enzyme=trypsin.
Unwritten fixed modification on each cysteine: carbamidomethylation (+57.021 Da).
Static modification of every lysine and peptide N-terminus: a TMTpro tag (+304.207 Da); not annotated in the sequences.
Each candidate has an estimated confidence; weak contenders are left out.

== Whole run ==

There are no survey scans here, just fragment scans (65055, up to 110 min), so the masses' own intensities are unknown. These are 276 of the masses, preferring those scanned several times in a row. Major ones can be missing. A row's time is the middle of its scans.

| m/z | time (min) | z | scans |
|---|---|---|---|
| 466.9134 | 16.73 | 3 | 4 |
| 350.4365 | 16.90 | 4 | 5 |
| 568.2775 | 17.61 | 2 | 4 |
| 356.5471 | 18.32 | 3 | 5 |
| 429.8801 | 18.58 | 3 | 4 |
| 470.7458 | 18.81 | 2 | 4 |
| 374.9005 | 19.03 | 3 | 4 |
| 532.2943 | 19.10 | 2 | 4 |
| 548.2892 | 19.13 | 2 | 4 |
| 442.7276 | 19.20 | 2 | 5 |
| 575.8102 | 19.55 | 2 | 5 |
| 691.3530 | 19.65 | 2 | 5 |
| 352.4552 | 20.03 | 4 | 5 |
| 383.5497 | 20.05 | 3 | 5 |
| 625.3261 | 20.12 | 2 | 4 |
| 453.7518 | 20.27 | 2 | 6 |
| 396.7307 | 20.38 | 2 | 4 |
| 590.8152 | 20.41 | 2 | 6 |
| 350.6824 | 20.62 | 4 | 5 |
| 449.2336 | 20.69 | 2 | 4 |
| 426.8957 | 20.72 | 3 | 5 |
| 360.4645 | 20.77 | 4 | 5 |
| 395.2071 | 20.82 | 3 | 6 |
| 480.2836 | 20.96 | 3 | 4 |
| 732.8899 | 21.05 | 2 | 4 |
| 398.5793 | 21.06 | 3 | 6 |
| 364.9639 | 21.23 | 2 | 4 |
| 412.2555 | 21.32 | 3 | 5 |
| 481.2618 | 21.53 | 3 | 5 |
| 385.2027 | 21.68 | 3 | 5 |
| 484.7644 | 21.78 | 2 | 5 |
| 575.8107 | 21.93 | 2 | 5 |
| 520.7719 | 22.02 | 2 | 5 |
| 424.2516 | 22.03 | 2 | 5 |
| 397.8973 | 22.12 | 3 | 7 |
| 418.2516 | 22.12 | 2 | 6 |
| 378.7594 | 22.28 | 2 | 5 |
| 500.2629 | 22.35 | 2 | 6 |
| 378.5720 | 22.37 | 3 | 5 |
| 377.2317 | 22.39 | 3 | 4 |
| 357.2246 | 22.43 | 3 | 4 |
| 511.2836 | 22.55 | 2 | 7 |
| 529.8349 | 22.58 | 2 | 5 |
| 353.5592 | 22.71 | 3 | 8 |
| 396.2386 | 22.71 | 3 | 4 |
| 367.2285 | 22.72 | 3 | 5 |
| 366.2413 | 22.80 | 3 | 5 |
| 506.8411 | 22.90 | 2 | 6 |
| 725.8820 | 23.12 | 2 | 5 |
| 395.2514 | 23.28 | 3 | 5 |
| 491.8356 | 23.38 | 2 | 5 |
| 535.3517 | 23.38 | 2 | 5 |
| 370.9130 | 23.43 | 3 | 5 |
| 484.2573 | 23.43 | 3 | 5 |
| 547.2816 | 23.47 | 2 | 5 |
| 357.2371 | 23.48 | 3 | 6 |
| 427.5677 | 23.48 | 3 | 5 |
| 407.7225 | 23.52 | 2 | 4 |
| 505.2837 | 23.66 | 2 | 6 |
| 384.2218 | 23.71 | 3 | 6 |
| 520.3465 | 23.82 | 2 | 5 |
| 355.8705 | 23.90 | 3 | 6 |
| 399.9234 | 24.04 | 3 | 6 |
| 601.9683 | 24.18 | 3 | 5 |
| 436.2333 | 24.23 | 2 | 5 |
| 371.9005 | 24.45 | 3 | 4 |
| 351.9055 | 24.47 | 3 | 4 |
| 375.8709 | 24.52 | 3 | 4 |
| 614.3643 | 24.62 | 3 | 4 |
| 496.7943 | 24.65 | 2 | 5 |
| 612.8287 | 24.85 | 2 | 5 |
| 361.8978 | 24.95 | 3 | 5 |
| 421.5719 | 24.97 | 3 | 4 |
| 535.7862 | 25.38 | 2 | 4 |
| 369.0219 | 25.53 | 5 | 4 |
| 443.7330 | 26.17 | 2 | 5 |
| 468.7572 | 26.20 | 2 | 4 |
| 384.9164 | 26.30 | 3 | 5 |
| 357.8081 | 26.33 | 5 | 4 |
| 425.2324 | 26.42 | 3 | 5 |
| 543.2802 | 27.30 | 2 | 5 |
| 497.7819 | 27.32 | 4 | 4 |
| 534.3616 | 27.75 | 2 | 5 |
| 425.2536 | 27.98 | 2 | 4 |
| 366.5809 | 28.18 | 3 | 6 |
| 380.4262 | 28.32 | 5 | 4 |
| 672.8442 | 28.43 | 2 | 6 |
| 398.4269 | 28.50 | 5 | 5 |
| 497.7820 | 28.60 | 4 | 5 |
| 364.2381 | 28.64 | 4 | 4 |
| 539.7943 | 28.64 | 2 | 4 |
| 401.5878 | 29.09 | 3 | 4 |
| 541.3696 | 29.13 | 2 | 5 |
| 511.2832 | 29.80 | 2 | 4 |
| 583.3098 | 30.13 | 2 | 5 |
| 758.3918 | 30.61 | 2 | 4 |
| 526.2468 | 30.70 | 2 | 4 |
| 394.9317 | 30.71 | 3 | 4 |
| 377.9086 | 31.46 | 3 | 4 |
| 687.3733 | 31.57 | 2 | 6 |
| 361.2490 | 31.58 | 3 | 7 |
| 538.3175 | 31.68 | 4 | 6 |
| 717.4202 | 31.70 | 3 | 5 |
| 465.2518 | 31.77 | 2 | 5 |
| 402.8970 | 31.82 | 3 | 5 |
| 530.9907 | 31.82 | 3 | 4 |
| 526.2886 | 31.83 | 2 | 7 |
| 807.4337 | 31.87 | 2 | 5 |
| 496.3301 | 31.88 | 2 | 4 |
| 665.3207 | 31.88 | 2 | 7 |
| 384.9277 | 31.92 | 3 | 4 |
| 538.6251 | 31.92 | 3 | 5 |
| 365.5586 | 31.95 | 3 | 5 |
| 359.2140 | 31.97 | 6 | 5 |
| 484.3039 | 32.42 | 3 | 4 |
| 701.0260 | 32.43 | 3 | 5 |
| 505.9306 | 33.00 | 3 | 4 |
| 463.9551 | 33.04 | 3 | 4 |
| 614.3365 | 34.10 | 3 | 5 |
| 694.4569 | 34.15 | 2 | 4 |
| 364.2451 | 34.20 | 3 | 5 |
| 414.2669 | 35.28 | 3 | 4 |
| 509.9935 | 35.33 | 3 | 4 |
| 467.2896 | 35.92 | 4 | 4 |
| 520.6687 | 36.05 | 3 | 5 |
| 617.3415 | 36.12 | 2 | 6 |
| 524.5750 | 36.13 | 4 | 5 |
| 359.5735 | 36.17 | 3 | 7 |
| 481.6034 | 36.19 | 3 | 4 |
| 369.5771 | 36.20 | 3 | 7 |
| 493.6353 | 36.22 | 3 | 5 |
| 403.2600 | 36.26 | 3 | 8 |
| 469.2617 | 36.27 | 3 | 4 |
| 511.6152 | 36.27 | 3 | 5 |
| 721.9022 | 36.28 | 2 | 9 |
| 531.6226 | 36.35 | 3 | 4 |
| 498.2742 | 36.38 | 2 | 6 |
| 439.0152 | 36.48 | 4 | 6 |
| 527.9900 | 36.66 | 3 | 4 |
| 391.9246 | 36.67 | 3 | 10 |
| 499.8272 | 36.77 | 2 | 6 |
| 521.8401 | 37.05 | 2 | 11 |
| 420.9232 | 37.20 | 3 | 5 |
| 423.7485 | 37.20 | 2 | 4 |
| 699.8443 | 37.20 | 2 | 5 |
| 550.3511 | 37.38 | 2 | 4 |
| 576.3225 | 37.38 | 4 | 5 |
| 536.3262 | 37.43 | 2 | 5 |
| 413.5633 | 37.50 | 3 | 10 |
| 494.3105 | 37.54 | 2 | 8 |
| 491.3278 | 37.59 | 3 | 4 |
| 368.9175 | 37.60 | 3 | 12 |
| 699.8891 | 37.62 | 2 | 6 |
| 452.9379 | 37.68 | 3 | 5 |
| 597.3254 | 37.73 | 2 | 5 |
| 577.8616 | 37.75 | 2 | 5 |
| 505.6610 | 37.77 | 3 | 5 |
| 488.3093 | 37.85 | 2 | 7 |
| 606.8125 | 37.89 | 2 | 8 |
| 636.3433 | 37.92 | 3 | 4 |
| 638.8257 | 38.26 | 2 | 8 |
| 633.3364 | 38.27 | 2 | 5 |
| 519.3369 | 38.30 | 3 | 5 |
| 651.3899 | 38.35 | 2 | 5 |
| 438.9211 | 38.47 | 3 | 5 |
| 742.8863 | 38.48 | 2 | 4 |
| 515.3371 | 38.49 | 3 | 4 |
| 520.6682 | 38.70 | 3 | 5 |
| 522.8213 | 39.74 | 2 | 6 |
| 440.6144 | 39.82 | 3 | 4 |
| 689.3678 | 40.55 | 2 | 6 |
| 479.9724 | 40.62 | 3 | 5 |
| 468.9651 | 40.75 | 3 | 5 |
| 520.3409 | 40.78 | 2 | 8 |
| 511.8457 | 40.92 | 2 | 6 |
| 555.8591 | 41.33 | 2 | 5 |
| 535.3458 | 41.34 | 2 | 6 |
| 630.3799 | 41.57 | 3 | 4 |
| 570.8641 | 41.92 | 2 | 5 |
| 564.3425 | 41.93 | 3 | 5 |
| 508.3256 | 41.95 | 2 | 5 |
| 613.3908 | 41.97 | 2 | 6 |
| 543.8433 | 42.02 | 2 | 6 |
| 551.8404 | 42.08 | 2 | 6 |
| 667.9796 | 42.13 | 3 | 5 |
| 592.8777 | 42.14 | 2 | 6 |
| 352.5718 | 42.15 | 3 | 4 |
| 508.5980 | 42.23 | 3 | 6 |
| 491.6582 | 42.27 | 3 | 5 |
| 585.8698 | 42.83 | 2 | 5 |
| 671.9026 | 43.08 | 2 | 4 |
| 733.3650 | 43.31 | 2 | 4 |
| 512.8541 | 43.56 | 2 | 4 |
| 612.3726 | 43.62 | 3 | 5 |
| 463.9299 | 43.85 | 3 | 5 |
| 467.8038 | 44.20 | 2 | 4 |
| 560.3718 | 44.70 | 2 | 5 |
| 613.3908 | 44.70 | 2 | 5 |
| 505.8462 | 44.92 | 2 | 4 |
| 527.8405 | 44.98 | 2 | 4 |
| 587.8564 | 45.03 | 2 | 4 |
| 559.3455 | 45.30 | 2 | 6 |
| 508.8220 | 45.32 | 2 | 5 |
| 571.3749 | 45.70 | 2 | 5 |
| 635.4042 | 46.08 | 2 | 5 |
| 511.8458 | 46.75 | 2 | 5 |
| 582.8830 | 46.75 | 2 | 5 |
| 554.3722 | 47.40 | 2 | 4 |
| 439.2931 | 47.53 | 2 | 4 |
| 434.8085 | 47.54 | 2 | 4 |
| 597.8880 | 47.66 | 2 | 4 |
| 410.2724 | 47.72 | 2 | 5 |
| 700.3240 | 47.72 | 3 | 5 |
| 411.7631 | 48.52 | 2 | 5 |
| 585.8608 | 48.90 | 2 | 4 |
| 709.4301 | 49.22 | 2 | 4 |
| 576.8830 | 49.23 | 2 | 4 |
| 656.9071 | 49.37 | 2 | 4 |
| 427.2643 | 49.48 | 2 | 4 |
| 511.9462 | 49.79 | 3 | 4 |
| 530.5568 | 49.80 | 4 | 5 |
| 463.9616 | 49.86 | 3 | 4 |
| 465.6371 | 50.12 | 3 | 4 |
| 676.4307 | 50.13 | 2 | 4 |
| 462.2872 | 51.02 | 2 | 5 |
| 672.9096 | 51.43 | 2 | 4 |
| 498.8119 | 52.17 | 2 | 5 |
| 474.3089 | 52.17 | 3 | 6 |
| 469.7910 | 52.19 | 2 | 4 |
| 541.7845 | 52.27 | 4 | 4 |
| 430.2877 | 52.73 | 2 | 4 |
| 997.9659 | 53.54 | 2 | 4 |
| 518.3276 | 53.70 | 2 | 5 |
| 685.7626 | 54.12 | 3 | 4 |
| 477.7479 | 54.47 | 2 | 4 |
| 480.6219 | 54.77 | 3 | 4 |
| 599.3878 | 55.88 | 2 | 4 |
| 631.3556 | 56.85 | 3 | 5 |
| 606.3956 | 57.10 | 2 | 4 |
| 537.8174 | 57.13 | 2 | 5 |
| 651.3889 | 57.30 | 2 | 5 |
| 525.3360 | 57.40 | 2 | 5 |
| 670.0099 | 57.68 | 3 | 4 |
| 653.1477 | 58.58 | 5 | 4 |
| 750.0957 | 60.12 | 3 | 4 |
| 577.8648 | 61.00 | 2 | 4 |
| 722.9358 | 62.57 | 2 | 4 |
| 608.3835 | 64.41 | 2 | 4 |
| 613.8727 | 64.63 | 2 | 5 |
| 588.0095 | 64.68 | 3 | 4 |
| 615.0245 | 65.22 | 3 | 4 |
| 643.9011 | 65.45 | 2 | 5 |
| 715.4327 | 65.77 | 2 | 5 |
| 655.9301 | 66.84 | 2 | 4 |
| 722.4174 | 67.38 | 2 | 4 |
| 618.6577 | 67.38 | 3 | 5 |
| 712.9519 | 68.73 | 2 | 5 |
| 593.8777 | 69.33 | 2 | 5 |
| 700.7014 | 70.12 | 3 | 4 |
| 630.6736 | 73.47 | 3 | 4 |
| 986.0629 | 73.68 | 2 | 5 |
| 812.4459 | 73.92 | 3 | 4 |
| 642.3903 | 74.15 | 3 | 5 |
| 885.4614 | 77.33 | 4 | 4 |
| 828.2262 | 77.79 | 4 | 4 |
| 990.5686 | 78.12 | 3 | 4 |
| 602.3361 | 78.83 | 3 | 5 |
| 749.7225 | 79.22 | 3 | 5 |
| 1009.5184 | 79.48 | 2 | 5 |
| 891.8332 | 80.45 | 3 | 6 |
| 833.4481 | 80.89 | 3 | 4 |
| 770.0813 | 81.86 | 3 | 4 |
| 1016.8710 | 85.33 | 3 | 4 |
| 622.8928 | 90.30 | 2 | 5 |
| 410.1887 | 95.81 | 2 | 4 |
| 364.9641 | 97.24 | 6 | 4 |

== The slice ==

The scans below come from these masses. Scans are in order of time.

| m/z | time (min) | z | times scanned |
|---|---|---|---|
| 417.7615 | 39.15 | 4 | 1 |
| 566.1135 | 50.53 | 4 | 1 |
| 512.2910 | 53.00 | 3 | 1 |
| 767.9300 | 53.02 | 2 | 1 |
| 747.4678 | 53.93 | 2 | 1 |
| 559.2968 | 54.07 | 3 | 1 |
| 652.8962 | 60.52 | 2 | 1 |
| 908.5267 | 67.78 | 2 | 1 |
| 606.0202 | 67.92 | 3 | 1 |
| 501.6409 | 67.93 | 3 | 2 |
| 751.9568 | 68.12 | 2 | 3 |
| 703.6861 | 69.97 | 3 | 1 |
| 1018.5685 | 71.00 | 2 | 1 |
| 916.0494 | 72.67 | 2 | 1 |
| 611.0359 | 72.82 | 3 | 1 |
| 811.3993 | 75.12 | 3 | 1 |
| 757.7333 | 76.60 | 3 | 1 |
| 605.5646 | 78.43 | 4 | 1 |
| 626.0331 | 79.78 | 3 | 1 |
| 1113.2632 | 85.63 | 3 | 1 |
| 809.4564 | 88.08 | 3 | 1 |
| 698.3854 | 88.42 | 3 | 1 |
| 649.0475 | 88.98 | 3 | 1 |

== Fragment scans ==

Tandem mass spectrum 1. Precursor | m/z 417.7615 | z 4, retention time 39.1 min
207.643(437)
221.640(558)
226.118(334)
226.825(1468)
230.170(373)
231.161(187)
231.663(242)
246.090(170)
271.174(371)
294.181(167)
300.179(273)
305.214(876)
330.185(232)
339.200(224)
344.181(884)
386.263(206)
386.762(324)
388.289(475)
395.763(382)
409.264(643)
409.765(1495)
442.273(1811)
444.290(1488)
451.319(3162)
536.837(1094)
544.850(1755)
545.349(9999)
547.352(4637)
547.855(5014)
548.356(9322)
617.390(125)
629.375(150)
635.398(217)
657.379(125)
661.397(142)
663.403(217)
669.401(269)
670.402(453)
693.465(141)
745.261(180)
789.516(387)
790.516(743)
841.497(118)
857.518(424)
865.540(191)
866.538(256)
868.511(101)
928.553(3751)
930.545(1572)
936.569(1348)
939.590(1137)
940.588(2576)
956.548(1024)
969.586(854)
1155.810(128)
Annotated peaks: -
Hits: none found

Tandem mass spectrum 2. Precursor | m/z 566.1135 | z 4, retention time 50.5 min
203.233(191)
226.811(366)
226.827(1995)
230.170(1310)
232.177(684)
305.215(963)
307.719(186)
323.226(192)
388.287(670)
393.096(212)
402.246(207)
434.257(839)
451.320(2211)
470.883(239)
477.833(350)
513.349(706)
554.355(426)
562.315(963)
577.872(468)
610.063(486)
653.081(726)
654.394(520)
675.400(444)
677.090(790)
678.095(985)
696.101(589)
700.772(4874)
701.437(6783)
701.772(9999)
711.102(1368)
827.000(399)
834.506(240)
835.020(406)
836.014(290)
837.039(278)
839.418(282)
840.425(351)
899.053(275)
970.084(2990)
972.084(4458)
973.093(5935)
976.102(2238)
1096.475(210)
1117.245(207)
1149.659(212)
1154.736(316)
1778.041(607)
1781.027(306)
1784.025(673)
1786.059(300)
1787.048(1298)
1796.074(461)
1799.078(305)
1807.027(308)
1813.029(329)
Annotated peaks:
451.320: y1
477.833: y3++
513.349: y4++
1154.736: y5
577.872: y5++
610.063: y9+++
434.257: b1
562.315: b3
675.400: b4
554.355: b5++
654.394: b7++
305.215: tag ion
Hits:
  EGALKEAAKK	90%

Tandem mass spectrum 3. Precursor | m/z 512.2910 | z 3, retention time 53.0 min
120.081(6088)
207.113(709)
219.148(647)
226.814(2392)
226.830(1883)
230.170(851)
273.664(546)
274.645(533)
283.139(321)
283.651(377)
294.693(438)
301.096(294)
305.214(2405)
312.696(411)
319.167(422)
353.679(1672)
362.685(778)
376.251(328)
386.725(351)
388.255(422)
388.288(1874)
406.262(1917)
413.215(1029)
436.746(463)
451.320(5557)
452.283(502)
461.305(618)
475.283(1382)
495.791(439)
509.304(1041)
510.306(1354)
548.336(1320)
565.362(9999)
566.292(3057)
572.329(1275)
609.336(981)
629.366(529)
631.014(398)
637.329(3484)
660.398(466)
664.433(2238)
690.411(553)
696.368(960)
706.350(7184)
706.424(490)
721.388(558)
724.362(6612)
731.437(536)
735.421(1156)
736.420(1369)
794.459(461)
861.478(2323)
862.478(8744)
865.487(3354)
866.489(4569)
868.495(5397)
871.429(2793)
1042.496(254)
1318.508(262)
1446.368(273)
Annotated peaks:
451.320: y1
565.362: y2
664.433: y3
406.262: b1
566.292: b2
637.329: b3
724.362: b4
871.429: b5
548.336: y2-NH3
706.350: b4-H2O
609.336: a3
696.368: a4
120.081: immonium F
305.214: tag ion
Hits:
  TCASFVNK	99%

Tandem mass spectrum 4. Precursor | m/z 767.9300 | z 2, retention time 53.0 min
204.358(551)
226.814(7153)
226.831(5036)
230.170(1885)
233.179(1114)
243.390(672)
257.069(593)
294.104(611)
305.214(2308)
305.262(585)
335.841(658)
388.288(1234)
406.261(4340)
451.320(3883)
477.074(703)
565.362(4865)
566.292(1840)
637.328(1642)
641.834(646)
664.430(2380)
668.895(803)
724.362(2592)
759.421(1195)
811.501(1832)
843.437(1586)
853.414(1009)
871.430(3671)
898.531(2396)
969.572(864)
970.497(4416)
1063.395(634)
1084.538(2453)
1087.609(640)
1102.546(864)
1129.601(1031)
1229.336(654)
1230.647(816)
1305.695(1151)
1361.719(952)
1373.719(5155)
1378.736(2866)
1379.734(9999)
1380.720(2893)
The same neutral mass as scan 3, in a different charge state and at about the same time. Recurring here: that scan's b1, b2, b3, b4, b5, y1, y2 and y3.
Annotated peaks:
451.320: y1
565.362: y2
664.430: y3
811.501: y4
898.531: y5
969.572: y6
1129.601: y7
406.261: b1
566.292: b2
637.328: b3
724.362: b4
871.430: b5
970.497: b6
1084.538: b7
853.414: b5-H2O
843.437: a5
759.421: parent-NH3++
305.214: tag ion
Hits:
  TCASFVNK	99%

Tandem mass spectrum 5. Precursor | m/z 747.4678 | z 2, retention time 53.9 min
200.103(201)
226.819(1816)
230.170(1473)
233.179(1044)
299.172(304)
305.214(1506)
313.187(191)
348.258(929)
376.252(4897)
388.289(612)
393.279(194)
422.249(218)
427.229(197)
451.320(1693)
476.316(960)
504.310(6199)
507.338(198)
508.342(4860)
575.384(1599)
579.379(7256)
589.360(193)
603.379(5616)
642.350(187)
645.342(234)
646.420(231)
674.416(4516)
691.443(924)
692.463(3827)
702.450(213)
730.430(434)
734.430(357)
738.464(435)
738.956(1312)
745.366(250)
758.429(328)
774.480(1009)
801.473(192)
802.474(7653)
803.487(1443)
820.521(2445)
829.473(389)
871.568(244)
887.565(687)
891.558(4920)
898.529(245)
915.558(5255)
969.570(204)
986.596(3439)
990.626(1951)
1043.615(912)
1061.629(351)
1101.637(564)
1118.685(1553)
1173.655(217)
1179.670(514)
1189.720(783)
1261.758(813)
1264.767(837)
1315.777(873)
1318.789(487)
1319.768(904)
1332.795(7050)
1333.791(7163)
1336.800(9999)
Annotated peaks:
451.320: y1
508.342: y2
579.379: y3
692.463: y4
820.521: y5
891.558: y6
990.626: y7
1118.685: y8
376.252: b1
504.310: b2
603.379: b3
674.416: b4
802.474: b5
915.558: b6
986.596: b7
1043.615: b8
803.487: y5-NH3
898.529: b6-NH3
969.570: b7-NH3
348.258: a1
476.316: a2
575.384: a3
646.420: a4
774.480: a5
887.565: a6
738.464: parent-H2O++
738.956: parent-NH3++
200.103: internal-AQ
299.172: internal-QVA
313.187: internal-AQI
427.229: internal-QVAQ
305.214: tag ion
Hits:
  AQVAQIAGK	99%

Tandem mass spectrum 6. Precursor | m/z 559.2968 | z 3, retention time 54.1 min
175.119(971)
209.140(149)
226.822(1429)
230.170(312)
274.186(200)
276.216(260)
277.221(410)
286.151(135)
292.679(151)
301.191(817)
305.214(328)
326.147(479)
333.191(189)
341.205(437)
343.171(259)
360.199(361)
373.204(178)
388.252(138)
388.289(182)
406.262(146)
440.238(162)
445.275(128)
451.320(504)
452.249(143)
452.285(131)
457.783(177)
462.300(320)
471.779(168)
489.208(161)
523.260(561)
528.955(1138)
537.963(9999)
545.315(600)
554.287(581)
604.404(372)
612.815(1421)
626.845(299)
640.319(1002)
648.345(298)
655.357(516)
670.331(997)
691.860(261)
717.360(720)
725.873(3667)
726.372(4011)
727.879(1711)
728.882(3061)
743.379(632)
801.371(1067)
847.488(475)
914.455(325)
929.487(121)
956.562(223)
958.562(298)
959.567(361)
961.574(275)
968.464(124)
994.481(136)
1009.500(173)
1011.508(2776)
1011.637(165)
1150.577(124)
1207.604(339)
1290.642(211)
Annotated peaks:
175.119: y1
360.199: y3
523.260: y4
670.331: y5
801.371: y6
914.455: y7
1011.508: y8
612.815: y10++
452.249: b1
333.191: b3++
286.151: y2-NH3
343.171: y3-NH3
994.481: y8-NH3
1150.577: y9-NH3
1207.604: y10-NH3
445.275: b2-CH4SO
648.345: b3-NH3
373.204: b4-NH3++
537.963: parent-CH4SO+++
305.214: tag ion
Hits:
  M[Oxidation]GRPLMFYGQR	99%

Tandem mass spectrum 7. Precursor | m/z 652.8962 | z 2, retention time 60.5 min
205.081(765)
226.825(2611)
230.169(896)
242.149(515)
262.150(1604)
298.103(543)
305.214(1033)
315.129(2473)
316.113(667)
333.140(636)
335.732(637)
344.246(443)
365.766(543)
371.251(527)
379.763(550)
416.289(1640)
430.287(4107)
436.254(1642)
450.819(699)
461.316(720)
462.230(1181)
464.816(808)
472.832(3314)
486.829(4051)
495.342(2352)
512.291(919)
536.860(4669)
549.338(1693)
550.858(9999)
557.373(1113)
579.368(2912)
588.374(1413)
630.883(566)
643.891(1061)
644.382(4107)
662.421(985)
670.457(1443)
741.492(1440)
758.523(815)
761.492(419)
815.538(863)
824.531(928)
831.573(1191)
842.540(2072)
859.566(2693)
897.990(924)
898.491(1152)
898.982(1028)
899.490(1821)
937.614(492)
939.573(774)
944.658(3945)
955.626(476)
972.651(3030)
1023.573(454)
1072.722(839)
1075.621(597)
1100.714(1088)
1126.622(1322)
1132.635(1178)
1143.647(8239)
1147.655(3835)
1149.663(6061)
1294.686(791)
Annotated peaks:
205.081: y2
333.140: y3
461.316: b1
758.523: b4
379.763: b4++
859.566: b5
430.287: b5++
972.651: b6
486.829: b6++
1100.714: b7
550.858: b7++
579.368: b8++
315.129: y3-H2O
316.113: y3-NH3
557.373: b2-NH3
670.457: b3-NH3
741.492: b4-NH3
371.251: b4-NH3++
842.540: b5-NH3
955.626: b6-NH3
831.573: a5
944.658: a6
643.891: parent-H2O++
644.382: parent-NH3++
242.149: internal-LQ
305.214: tag ion
Hits:
  RIIATLQGE	99%

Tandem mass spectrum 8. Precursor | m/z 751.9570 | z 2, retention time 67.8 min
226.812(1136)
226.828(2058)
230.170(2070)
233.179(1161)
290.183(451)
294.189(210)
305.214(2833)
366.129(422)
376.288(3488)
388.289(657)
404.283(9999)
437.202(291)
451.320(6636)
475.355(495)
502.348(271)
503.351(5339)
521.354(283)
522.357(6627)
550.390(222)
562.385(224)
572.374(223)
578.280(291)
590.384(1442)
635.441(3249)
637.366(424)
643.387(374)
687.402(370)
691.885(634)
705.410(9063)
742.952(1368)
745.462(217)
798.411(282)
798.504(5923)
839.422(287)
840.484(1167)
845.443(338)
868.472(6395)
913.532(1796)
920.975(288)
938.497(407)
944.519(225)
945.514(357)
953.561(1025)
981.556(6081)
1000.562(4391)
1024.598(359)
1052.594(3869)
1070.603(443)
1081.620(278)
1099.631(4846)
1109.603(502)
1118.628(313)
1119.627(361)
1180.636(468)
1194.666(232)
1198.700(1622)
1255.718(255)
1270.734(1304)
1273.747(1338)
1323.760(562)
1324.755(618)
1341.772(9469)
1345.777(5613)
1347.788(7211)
Annotated peaks:
451.320: y1
522.357: y2
635.441: y3
798.504: y4
913.532: y5
1000.562: y6
1099.631: y7
404.283: b1
503.351: b2
590.384: b3
705.410: b4
868.472: b5
981.556: b6
1052.594: b7
1081.620: y7-H2O
572.374: b3-H2O
687.402: b4-H2O
376.288: a1
475.355: a2
562.385: a3
840.484: a5
953.561: a6
1024.598: a7
742.952: parent-H2O++
366.129: internal-SDY
305.214: tag ion
Hits:
  VVSDYLAK	99%

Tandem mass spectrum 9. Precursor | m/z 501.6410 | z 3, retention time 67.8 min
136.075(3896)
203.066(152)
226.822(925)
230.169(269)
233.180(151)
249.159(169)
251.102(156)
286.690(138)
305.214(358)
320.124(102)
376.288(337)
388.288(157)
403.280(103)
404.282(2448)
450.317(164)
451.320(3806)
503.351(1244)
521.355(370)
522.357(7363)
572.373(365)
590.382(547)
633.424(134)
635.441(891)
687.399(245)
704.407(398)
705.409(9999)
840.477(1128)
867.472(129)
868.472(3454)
Same neutral mass as scan 8, at another charge and at about the same time. Shared peaks include that scan's b1, b2, b3, b4, b5, y1, y2 and y3.
Annotated peaks:
451.320: y1
522.357: y2
635.441: y3
404.282: b1
503.351: b2
590.382: b3
705.409: b4
868.472: b5
572.373: b3-H2O
687.399: b4-H2O
376.288: a1
840.477: a5
203.066: internal-SD
136.075: immonium Y
305.214: tag ion
Hits:
  VVSDYLAK	99%

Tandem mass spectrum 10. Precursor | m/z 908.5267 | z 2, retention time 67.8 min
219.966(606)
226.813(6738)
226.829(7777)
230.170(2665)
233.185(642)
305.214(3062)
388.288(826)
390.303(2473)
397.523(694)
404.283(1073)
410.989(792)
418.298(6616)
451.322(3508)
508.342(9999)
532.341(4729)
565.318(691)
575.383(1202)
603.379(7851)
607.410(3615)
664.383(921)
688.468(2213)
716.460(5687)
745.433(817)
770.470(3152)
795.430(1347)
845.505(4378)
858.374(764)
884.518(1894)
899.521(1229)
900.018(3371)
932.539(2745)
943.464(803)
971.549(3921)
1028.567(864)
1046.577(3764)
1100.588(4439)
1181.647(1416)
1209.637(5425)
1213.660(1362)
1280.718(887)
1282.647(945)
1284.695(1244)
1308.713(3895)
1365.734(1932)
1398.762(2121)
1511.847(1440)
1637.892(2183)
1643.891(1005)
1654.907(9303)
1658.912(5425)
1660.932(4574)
Annotated peaks:
451.322: y1
508.342: y2
607.410: y3
770.470: y4
884.518: y5
971.549: y6
1100.588: y7
1213.660: y8
1284.695: y9
1398.762: y10
418.298: b1
532.341: b2
603.379: b3
716.460: b4
845.505: b5
932.539: b6
1046.577: b7
1209.637: b8
1308.713: b9
1365.734: b10
1028.567: b7-H2O
390.303: a1
575.383: a3
688.468: a4
1181.647: a8
1280.718: a9
899.521: parent-H2O++
900.018: parent-NH3++
305.214: tag ion
Hits:
  LNAIESNYVGK	99%

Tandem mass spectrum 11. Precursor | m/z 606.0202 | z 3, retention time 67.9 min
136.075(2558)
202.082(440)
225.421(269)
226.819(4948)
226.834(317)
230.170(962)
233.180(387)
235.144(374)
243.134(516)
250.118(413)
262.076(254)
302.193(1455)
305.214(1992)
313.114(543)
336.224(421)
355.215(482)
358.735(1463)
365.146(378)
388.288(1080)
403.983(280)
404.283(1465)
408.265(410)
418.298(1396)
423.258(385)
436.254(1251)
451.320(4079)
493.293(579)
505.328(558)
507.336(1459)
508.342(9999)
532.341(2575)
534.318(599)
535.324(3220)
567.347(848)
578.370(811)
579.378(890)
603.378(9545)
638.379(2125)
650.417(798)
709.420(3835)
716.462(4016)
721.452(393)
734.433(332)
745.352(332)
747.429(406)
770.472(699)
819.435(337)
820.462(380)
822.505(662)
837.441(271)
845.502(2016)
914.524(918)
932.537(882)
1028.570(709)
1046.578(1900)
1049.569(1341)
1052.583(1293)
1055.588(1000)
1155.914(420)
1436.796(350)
The same neutral mass as scan 10, in a different charge state and at about the same time. Recurring here: that scan's b3, b4, b5, b6, b7, y1, y2 and y4.
Annotated peaks:
451.320: y1
508.342: y2
770.472: y4
418.298: b1
532.341: b2
603.378: b3
716.462: b4
845.502: b5
932.537: b6
1046.578: b7
914.524: b6-H2O
1028.570: b7-H2O
202.082: internal-SN
243.134: internal-IE
365.146: internal-SNY
136.075: immonium Y
305.214: tag ion
Hits:
  LNAIESNYVGK	99%
Probable second peptide in the scan: VYAAIEAGDKAAAQK (4+), giving b2 567.347, y2 579.378, b3 638.379, y3 650.417, b4 709.420, y4 721.452, b5 822.505

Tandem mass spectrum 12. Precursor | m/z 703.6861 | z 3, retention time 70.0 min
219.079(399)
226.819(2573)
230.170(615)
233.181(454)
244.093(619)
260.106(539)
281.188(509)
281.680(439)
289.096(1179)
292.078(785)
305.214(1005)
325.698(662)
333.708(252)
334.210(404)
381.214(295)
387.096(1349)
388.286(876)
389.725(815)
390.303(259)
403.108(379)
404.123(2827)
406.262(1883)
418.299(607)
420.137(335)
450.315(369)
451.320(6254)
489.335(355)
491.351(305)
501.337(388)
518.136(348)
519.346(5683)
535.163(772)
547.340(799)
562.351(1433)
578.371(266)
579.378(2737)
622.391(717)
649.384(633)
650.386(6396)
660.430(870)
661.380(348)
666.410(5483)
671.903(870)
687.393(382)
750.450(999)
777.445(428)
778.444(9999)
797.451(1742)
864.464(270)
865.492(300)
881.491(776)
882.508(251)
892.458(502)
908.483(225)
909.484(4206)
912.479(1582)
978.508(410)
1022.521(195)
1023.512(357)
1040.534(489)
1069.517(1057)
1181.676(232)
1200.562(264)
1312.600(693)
Annotated peaks:
451.320: y1
579.378: y2
666.410: y3
333.708: y3++
797.451: y4
912.479: y5
1040.534: y6
1200.562: y7
406.262: b1
519.346: b2
650.386: b3
778.444: b4
909.484: b5
1069.517: b6
1312.600: b8
562.351: y2-NH3
281.680: y2-NH3++
649.384: y3-NH3
1022.521: y6-H2O
1023.512: y6-NH3
501.337: b2-H2O
892.458: b5-NH3
491.351: a2
622.391: a3
750.450: a4
881.491: a5
219.079: internal-MS
244.093: internal-QD
260.106: internal-MQ
289.096: internal-CQ
292.078: internal-MC
404.123: internal-CQD
420.137: internal-QMC
535.163: internal-MCQD
305.214: tag ion
Hits:
  TLMQMCQDMSQK	99%

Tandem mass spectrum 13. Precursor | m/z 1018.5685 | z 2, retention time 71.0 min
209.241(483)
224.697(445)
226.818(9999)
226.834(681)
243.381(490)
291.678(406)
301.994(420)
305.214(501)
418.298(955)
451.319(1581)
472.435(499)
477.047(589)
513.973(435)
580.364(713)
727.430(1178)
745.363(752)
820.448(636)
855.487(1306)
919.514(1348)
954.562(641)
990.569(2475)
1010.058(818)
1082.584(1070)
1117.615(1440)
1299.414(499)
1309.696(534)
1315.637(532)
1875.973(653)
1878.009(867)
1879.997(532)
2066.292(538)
Annotated peaks:
451.319: y1
580.364: y2
727.430: y3
855.487: y4
954.562: y5
1117.615: y6
418.298: b1
820.448: b5
919.514: b6
1082.584: b7
1309.696: b9
1010.058: parent-NH3++
305.214: tag ion
Hits:
  LSNNSVYVQFEK	99%

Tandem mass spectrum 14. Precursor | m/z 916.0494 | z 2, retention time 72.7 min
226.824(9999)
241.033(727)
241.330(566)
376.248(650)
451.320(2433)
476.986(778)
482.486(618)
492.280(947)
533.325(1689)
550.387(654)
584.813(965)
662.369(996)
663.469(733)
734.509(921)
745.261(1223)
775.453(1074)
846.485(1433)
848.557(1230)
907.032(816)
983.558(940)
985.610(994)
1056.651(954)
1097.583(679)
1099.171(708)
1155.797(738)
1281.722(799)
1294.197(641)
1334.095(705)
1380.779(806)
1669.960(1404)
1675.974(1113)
Annotated peaks:
451.320: y1
550.387: y2
663.469: y3
734.509: y4
848.557: y5
985.610: y6
1056.651: y7
533.325: b2
662.369: b3
775.453: b4
846.485: b5
983.558: b6
492.280: b6++
1097.583: b7
584.813: b8++
1281.722: b9
1380.779: b10
907.032: parent-H2O++
Hits:
  LDELAHNALVK	99%

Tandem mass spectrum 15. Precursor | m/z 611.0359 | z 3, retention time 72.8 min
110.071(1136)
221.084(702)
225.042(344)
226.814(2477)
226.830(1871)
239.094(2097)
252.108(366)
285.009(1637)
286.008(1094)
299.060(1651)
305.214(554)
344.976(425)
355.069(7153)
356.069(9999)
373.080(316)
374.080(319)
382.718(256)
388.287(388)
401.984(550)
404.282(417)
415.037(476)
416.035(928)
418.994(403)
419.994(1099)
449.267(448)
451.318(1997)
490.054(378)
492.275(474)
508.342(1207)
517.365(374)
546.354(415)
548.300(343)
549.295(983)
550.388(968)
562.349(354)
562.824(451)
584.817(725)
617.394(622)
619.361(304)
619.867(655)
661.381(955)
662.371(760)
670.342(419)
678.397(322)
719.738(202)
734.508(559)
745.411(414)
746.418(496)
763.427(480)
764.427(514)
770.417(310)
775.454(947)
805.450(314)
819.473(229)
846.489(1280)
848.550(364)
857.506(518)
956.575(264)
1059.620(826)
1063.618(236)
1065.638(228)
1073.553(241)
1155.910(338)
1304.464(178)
The same neutral mass as scan 14, in a different charge state and at about the same time. Recurring here: scan 14's b4, b5, b6++, b8++, y1, y2, y4 and y5.
Annotated peaks:
451.318: y1
550.388: y2
734.508: y4
848.550: y5
662.371: b3
775.454: b4
846.489: b5
492.275: b6++
549.295: b7++
584.817: b8++
110.071: immonium H
305.214: tag ion
Hits:
  LDELAHNALVK	99%

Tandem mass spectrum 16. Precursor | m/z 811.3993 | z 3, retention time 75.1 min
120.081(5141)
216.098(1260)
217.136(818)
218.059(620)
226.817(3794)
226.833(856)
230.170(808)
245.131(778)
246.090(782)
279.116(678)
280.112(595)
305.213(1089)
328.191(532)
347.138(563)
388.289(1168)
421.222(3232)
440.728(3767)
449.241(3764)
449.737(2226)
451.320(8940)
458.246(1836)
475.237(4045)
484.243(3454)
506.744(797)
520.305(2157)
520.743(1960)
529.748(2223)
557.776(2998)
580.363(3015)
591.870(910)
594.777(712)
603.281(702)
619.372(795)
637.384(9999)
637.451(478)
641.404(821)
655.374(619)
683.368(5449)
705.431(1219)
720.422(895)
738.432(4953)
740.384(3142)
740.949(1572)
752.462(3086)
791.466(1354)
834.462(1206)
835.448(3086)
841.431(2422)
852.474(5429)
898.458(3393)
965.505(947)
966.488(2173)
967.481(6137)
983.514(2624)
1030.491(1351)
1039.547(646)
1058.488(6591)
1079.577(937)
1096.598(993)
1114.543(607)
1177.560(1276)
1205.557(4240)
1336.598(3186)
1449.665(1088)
Annotated peaks:
451.320: y1
580.363: y2
637.384: y3
738.432: y4
852.474: y5
983.514: y6
1096.598: y7
520.305: b2
683.368: b3
740.384: b4
841.431: b5
898.458: b6
1058.488: b7
1205.557: b8
1336.598: b9
619.372: y3-H2O
720.422: y4-H2O
834.462: y5-H2O
835.448: y5-NH3
965.505: y6-H2O
966.488: y6-NH3
1079.577: y7-NH3
655.374: a3
1030.491: a7
1177.560: a8
216.098: internal-NT
217.136: internal-ML-CO
218.059: internal-GC
245.131: internal-ML
246.090: internal-MN
279.116: internal-FM
347.138: internal-MNT
120.081: immonium F
305.213: tag ion
Hits:
  NTYGTGCFMLMNTGEK	99%

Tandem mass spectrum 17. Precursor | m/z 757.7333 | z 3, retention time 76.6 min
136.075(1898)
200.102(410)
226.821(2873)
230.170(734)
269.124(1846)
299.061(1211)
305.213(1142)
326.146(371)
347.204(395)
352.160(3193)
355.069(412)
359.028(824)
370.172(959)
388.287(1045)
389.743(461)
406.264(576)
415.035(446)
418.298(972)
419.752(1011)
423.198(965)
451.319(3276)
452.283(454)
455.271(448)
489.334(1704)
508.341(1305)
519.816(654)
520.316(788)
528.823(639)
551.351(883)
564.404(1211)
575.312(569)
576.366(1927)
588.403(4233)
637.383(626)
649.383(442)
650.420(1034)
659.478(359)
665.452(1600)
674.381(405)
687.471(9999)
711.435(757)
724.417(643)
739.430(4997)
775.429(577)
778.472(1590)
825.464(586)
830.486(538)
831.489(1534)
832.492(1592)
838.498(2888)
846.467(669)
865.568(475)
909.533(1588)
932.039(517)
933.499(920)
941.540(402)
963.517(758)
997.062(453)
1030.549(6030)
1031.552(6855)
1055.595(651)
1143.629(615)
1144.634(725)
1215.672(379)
Annotated peaks:
451.319: y1
508.341: y2
637.383: y3
724.417: y4
825.464: y5
452.283: b1
551.351: b2
650.420: b3
778.472: b4
941.540: b5
136.075: immonium Y
305.213: tag ion
Hits:
  FVVQYATDSMTSQ[Deamidated]GK	90%

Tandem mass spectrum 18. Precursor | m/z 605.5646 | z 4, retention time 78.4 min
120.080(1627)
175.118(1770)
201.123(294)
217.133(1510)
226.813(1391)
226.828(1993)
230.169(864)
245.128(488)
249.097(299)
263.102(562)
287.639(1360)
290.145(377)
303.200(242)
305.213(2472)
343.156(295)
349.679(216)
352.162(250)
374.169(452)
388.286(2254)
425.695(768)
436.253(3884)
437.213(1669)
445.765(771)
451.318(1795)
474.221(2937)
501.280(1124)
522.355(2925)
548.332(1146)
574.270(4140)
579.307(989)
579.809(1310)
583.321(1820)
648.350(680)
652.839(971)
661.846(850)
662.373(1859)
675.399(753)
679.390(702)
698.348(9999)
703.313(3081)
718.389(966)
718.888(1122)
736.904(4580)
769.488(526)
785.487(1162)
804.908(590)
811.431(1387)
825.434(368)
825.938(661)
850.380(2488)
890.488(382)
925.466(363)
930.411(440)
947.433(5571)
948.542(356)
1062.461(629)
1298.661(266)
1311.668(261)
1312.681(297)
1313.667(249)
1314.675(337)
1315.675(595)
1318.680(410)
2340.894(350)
Annotated peaks:
175.118: y1
290.145: y2
437.213: y3
574.270: y4
287.639: y4++
703.313: y5
352.162: y5++
850.380: y6
425.695: y6++
947.433: y7
474.221: y7++
1062.461: y8
804.908: y10++
436.253: b1
583.321: b2
698.348: b3
811.431: b4
925.466: b5
679.390: b6++
736.904: b7++
343.156: y5-H2O++
930.411: y7-NH3
217.133: internal-PF-CO
245.128: internal-PF
263.102: internal-FD
374.169: internal-PFE
548.332: internal-KD
662.373: internal-NKD
120.080: immonium F
305.213: tag ion
Hits:
  MFDINKDPFEHFDR	99%

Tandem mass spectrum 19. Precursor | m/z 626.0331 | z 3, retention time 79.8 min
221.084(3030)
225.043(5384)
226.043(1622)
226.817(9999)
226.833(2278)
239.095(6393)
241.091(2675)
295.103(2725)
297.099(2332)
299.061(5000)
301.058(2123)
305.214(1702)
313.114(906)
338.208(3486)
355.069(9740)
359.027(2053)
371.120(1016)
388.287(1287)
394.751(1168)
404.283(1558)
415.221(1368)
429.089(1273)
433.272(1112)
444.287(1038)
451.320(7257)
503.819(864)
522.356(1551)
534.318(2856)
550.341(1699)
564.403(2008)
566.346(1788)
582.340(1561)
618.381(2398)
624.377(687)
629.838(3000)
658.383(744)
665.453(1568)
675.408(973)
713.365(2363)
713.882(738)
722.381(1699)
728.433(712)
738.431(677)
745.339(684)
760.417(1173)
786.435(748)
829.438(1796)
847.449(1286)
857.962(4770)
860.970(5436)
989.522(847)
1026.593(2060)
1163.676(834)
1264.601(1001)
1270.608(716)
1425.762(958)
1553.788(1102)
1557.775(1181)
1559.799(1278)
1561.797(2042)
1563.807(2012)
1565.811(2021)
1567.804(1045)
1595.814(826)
Annotated peaks:
451.320: y1
566.346: y2
989.522: y5
675.408: b3
338.208: b3++
394.751: b4++
444.287: b5++
1163.676: b7
582.340: b7++
1425.762: b9
658.383: b3-NH3
305.214: tag ion
Hits:
  RVDLVFEFDK	90%

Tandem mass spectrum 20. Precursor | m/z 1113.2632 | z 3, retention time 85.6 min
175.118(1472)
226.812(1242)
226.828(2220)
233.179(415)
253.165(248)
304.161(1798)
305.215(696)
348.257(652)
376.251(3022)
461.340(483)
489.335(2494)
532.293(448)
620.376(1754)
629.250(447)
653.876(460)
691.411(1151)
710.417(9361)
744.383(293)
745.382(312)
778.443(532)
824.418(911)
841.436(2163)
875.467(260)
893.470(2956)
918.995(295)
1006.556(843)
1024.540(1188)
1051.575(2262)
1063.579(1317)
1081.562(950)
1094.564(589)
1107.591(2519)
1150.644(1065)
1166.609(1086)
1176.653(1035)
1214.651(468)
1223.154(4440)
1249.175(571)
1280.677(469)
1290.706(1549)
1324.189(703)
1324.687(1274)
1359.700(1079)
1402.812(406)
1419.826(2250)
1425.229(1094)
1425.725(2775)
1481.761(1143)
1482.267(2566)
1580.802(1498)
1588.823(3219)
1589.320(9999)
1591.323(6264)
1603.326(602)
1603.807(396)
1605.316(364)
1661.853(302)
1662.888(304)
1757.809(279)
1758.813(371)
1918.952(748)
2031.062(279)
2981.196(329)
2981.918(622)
Annotated peaks:
175.118: y1
304.161: y2
744.383: y6
841.436: y7
1051.575: y9
1150.644: y10
653.876: y11++
1419.826: y12
710.417: y12++
875.467: y16++
918.995: y17++
1024.540: y19++
1081.562: y20++
1166.609: y22++
1223.154: y23++
1280.677: y24++
1324.189: y25++
1359.700: y26++
1425.229: y27++
1481.761: y28++
376.251: b1
489.335: b2
620.376: b3
691.411: b4
778.443: b5
893.470: b6
1006.556: b7
1063.579: b8
1176.653: b9
1290.706: b10
1588.823: b13
1918.952: b17
1094.564: b19++
1249.175: b22++
824.418: y7-NH3
1402.812: y12-NH3
2031.062: y19-NH3
1214.651: y23-NH3++
348.257: a1
461.340: a2
1107.591: parent-NH3+++
305.215: tag ion
1324.687: y25++ M+1
1425.725: y27++ M+1
1482.267: y28++ M+1
Hits:
  AIMASDLGLNPNSAGSDIRVPLPPLTEER	99%

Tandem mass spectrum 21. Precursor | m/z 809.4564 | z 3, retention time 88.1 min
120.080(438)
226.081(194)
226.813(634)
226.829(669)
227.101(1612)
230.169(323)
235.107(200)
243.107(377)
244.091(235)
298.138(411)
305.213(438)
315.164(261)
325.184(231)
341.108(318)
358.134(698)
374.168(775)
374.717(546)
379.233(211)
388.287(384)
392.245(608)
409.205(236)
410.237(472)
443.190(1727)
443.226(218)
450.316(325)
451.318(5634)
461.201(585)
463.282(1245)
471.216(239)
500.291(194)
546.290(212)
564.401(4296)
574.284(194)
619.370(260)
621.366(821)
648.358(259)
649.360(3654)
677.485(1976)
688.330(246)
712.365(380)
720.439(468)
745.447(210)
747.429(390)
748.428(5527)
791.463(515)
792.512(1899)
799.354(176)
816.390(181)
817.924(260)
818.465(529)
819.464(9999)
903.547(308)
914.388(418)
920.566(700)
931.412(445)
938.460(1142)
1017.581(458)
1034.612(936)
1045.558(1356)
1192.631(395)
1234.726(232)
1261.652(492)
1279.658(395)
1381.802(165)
Annotated peaks:
451.318: y1
564.401: y2
677.485: y3
792.512: y4
920.566: y5
1034.612: y6
1234.726: y8
1381.802: y9
392.245: b1
463.282: b2
649.360: b3
748.428: b4
819.464: b5
1045.558: b7
1192.631: b8
1279.658: b9
903.547: y5-NH3
1017.581: y6-NH3
1261.652: b9-H2O
621.366: a3
227.101: internal-PE
235.107: internal-FS
243.107: internal-NQ
244.091: internal-QD
298.138: internal-APE
315.164: internal-SLN
358.134: internal-NQD
374.168: internal-PEF
443.226: internal-SLNQ
461.201: internal-PEFS
471.216: internal-LNQD
574.284: internal-PEFSL
688.330: internal-PEFSLN
120.080: immonium F
305.213: tag ion
Hits:
  SAWVAPEFSLNQDLLK	99%

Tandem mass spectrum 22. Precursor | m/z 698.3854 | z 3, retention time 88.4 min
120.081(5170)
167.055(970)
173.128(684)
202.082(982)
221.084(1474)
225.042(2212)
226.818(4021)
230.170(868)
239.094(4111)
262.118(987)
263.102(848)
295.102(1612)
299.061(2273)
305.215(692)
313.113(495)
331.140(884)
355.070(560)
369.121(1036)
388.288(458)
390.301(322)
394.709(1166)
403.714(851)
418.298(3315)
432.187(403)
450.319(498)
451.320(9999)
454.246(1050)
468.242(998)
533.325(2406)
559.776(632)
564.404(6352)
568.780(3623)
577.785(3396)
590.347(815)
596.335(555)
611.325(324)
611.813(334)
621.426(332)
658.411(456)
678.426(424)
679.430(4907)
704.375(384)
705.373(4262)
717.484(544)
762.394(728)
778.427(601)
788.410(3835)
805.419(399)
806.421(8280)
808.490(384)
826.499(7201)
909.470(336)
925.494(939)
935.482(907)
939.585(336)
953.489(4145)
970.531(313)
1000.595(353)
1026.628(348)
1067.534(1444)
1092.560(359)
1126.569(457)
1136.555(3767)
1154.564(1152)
Annotated peaks:
451.320: y1
564.404: y2
679.430: y3
826.499: y4
939.585: y5
418.298: b1
533.325: b2
590.347: b3
705.373: b4
806.421: b5
953.489: b6
1067.534: b7
1154.564: b8
808.490: y4-H2O
788.410: b5-H2O
935.482: b6-H2O
1136.555: b8-H2O
390.301: a1
778.427: a5
925.494: a6
1126.569: a8
202.082: internal-NS
262.118: internal-FN
263.102: internal-FD
120.081: immonium F
305.215: tag ion
Hits:
  IN[Deamidated]GDTFNSIFDIK	99%

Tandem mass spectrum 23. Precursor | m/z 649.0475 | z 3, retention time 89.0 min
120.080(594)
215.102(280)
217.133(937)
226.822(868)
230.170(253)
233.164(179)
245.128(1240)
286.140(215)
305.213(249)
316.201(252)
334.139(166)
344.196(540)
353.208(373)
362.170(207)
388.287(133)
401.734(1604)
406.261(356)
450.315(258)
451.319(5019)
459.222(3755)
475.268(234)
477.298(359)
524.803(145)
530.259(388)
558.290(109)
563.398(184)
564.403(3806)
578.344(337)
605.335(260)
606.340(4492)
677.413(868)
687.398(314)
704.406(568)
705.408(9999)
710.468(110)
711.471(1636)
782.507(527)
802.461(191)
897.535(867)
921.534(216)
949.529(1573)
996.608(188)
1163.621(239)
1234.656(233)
Annotated peaks:
451.319: y1
564.403: y2
711.471: y3
782.507: y4
897.535: y5
996.608: y6
406.261: b1
477.298: b2
606.340: b3
705.408: b4
802.461: b5
949.529: b6
1163.621: b8
1234.656: b9
687.398: b4-H2O
578.344: a3
677.413: a4
921.534: a6
215.102: internal-VD
217.133: internal-PF-CO
245.128: internal-PF
286.140: internal-VDA
334.139: internal-DAF
344.196: internal-VPF
362.170: internal-FVD
459.222: internal-PFVD
530.259: internal-PFVDA
120.080: immonium F
305.213: tag ion
Hits:
  TAEVPFVDAFIK	99%

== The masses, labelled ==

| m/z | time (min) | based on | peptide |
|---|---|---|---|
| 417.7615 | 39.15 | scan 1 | unlabelled |
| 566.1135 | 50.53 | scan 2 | EGALKEAAKK |
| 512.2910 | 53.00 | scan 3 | TCASFVNK |
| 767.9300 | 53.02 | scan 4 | TCASFVNK |
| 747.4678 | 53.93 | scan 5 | AQVAQIAGK |
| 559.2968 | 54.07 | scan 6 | M[Oxidation]GRPLMFYGQR |
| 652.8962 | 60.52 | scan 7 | RIIATLQGE |
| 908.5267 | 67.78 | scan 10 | LNAIESNYVGK |
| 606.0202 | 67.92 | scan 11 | LNAIESNYVGK |
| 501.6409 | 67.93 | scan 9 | VVSDYLAK |
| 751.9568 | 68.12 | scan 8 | VVSDYLAK |
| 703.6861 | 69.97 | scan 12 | TLMQMCQDMSQK |
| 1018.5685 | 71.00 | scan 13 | LSNNSVYVQFEK |
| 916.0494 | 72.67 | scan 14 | LDELAHNALVK |
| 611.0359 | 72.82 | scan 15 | LDELAHNALVK |
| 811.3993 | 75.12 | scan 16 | NTYGTGCFMLMNTGEK |
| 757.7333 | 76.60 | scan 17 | FVVQYATDSMTSQ[Deamidated]GK |
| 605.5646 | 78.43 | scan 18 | MFDINKDPFEHFDR |
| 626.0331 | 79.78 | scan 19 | RVDLVFEFDK |
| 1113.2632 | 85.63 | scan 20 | AIMASDLGLNPNSAGSDIRVPLPPLTEER |
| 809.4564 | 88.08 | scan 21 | SAWVAPEFSLNQDLLK |
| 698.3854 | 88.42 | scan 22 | IN[Deamidated]GDTFNSIFDIK |
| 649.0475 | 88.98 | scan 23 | TAEVPFVDAFIK |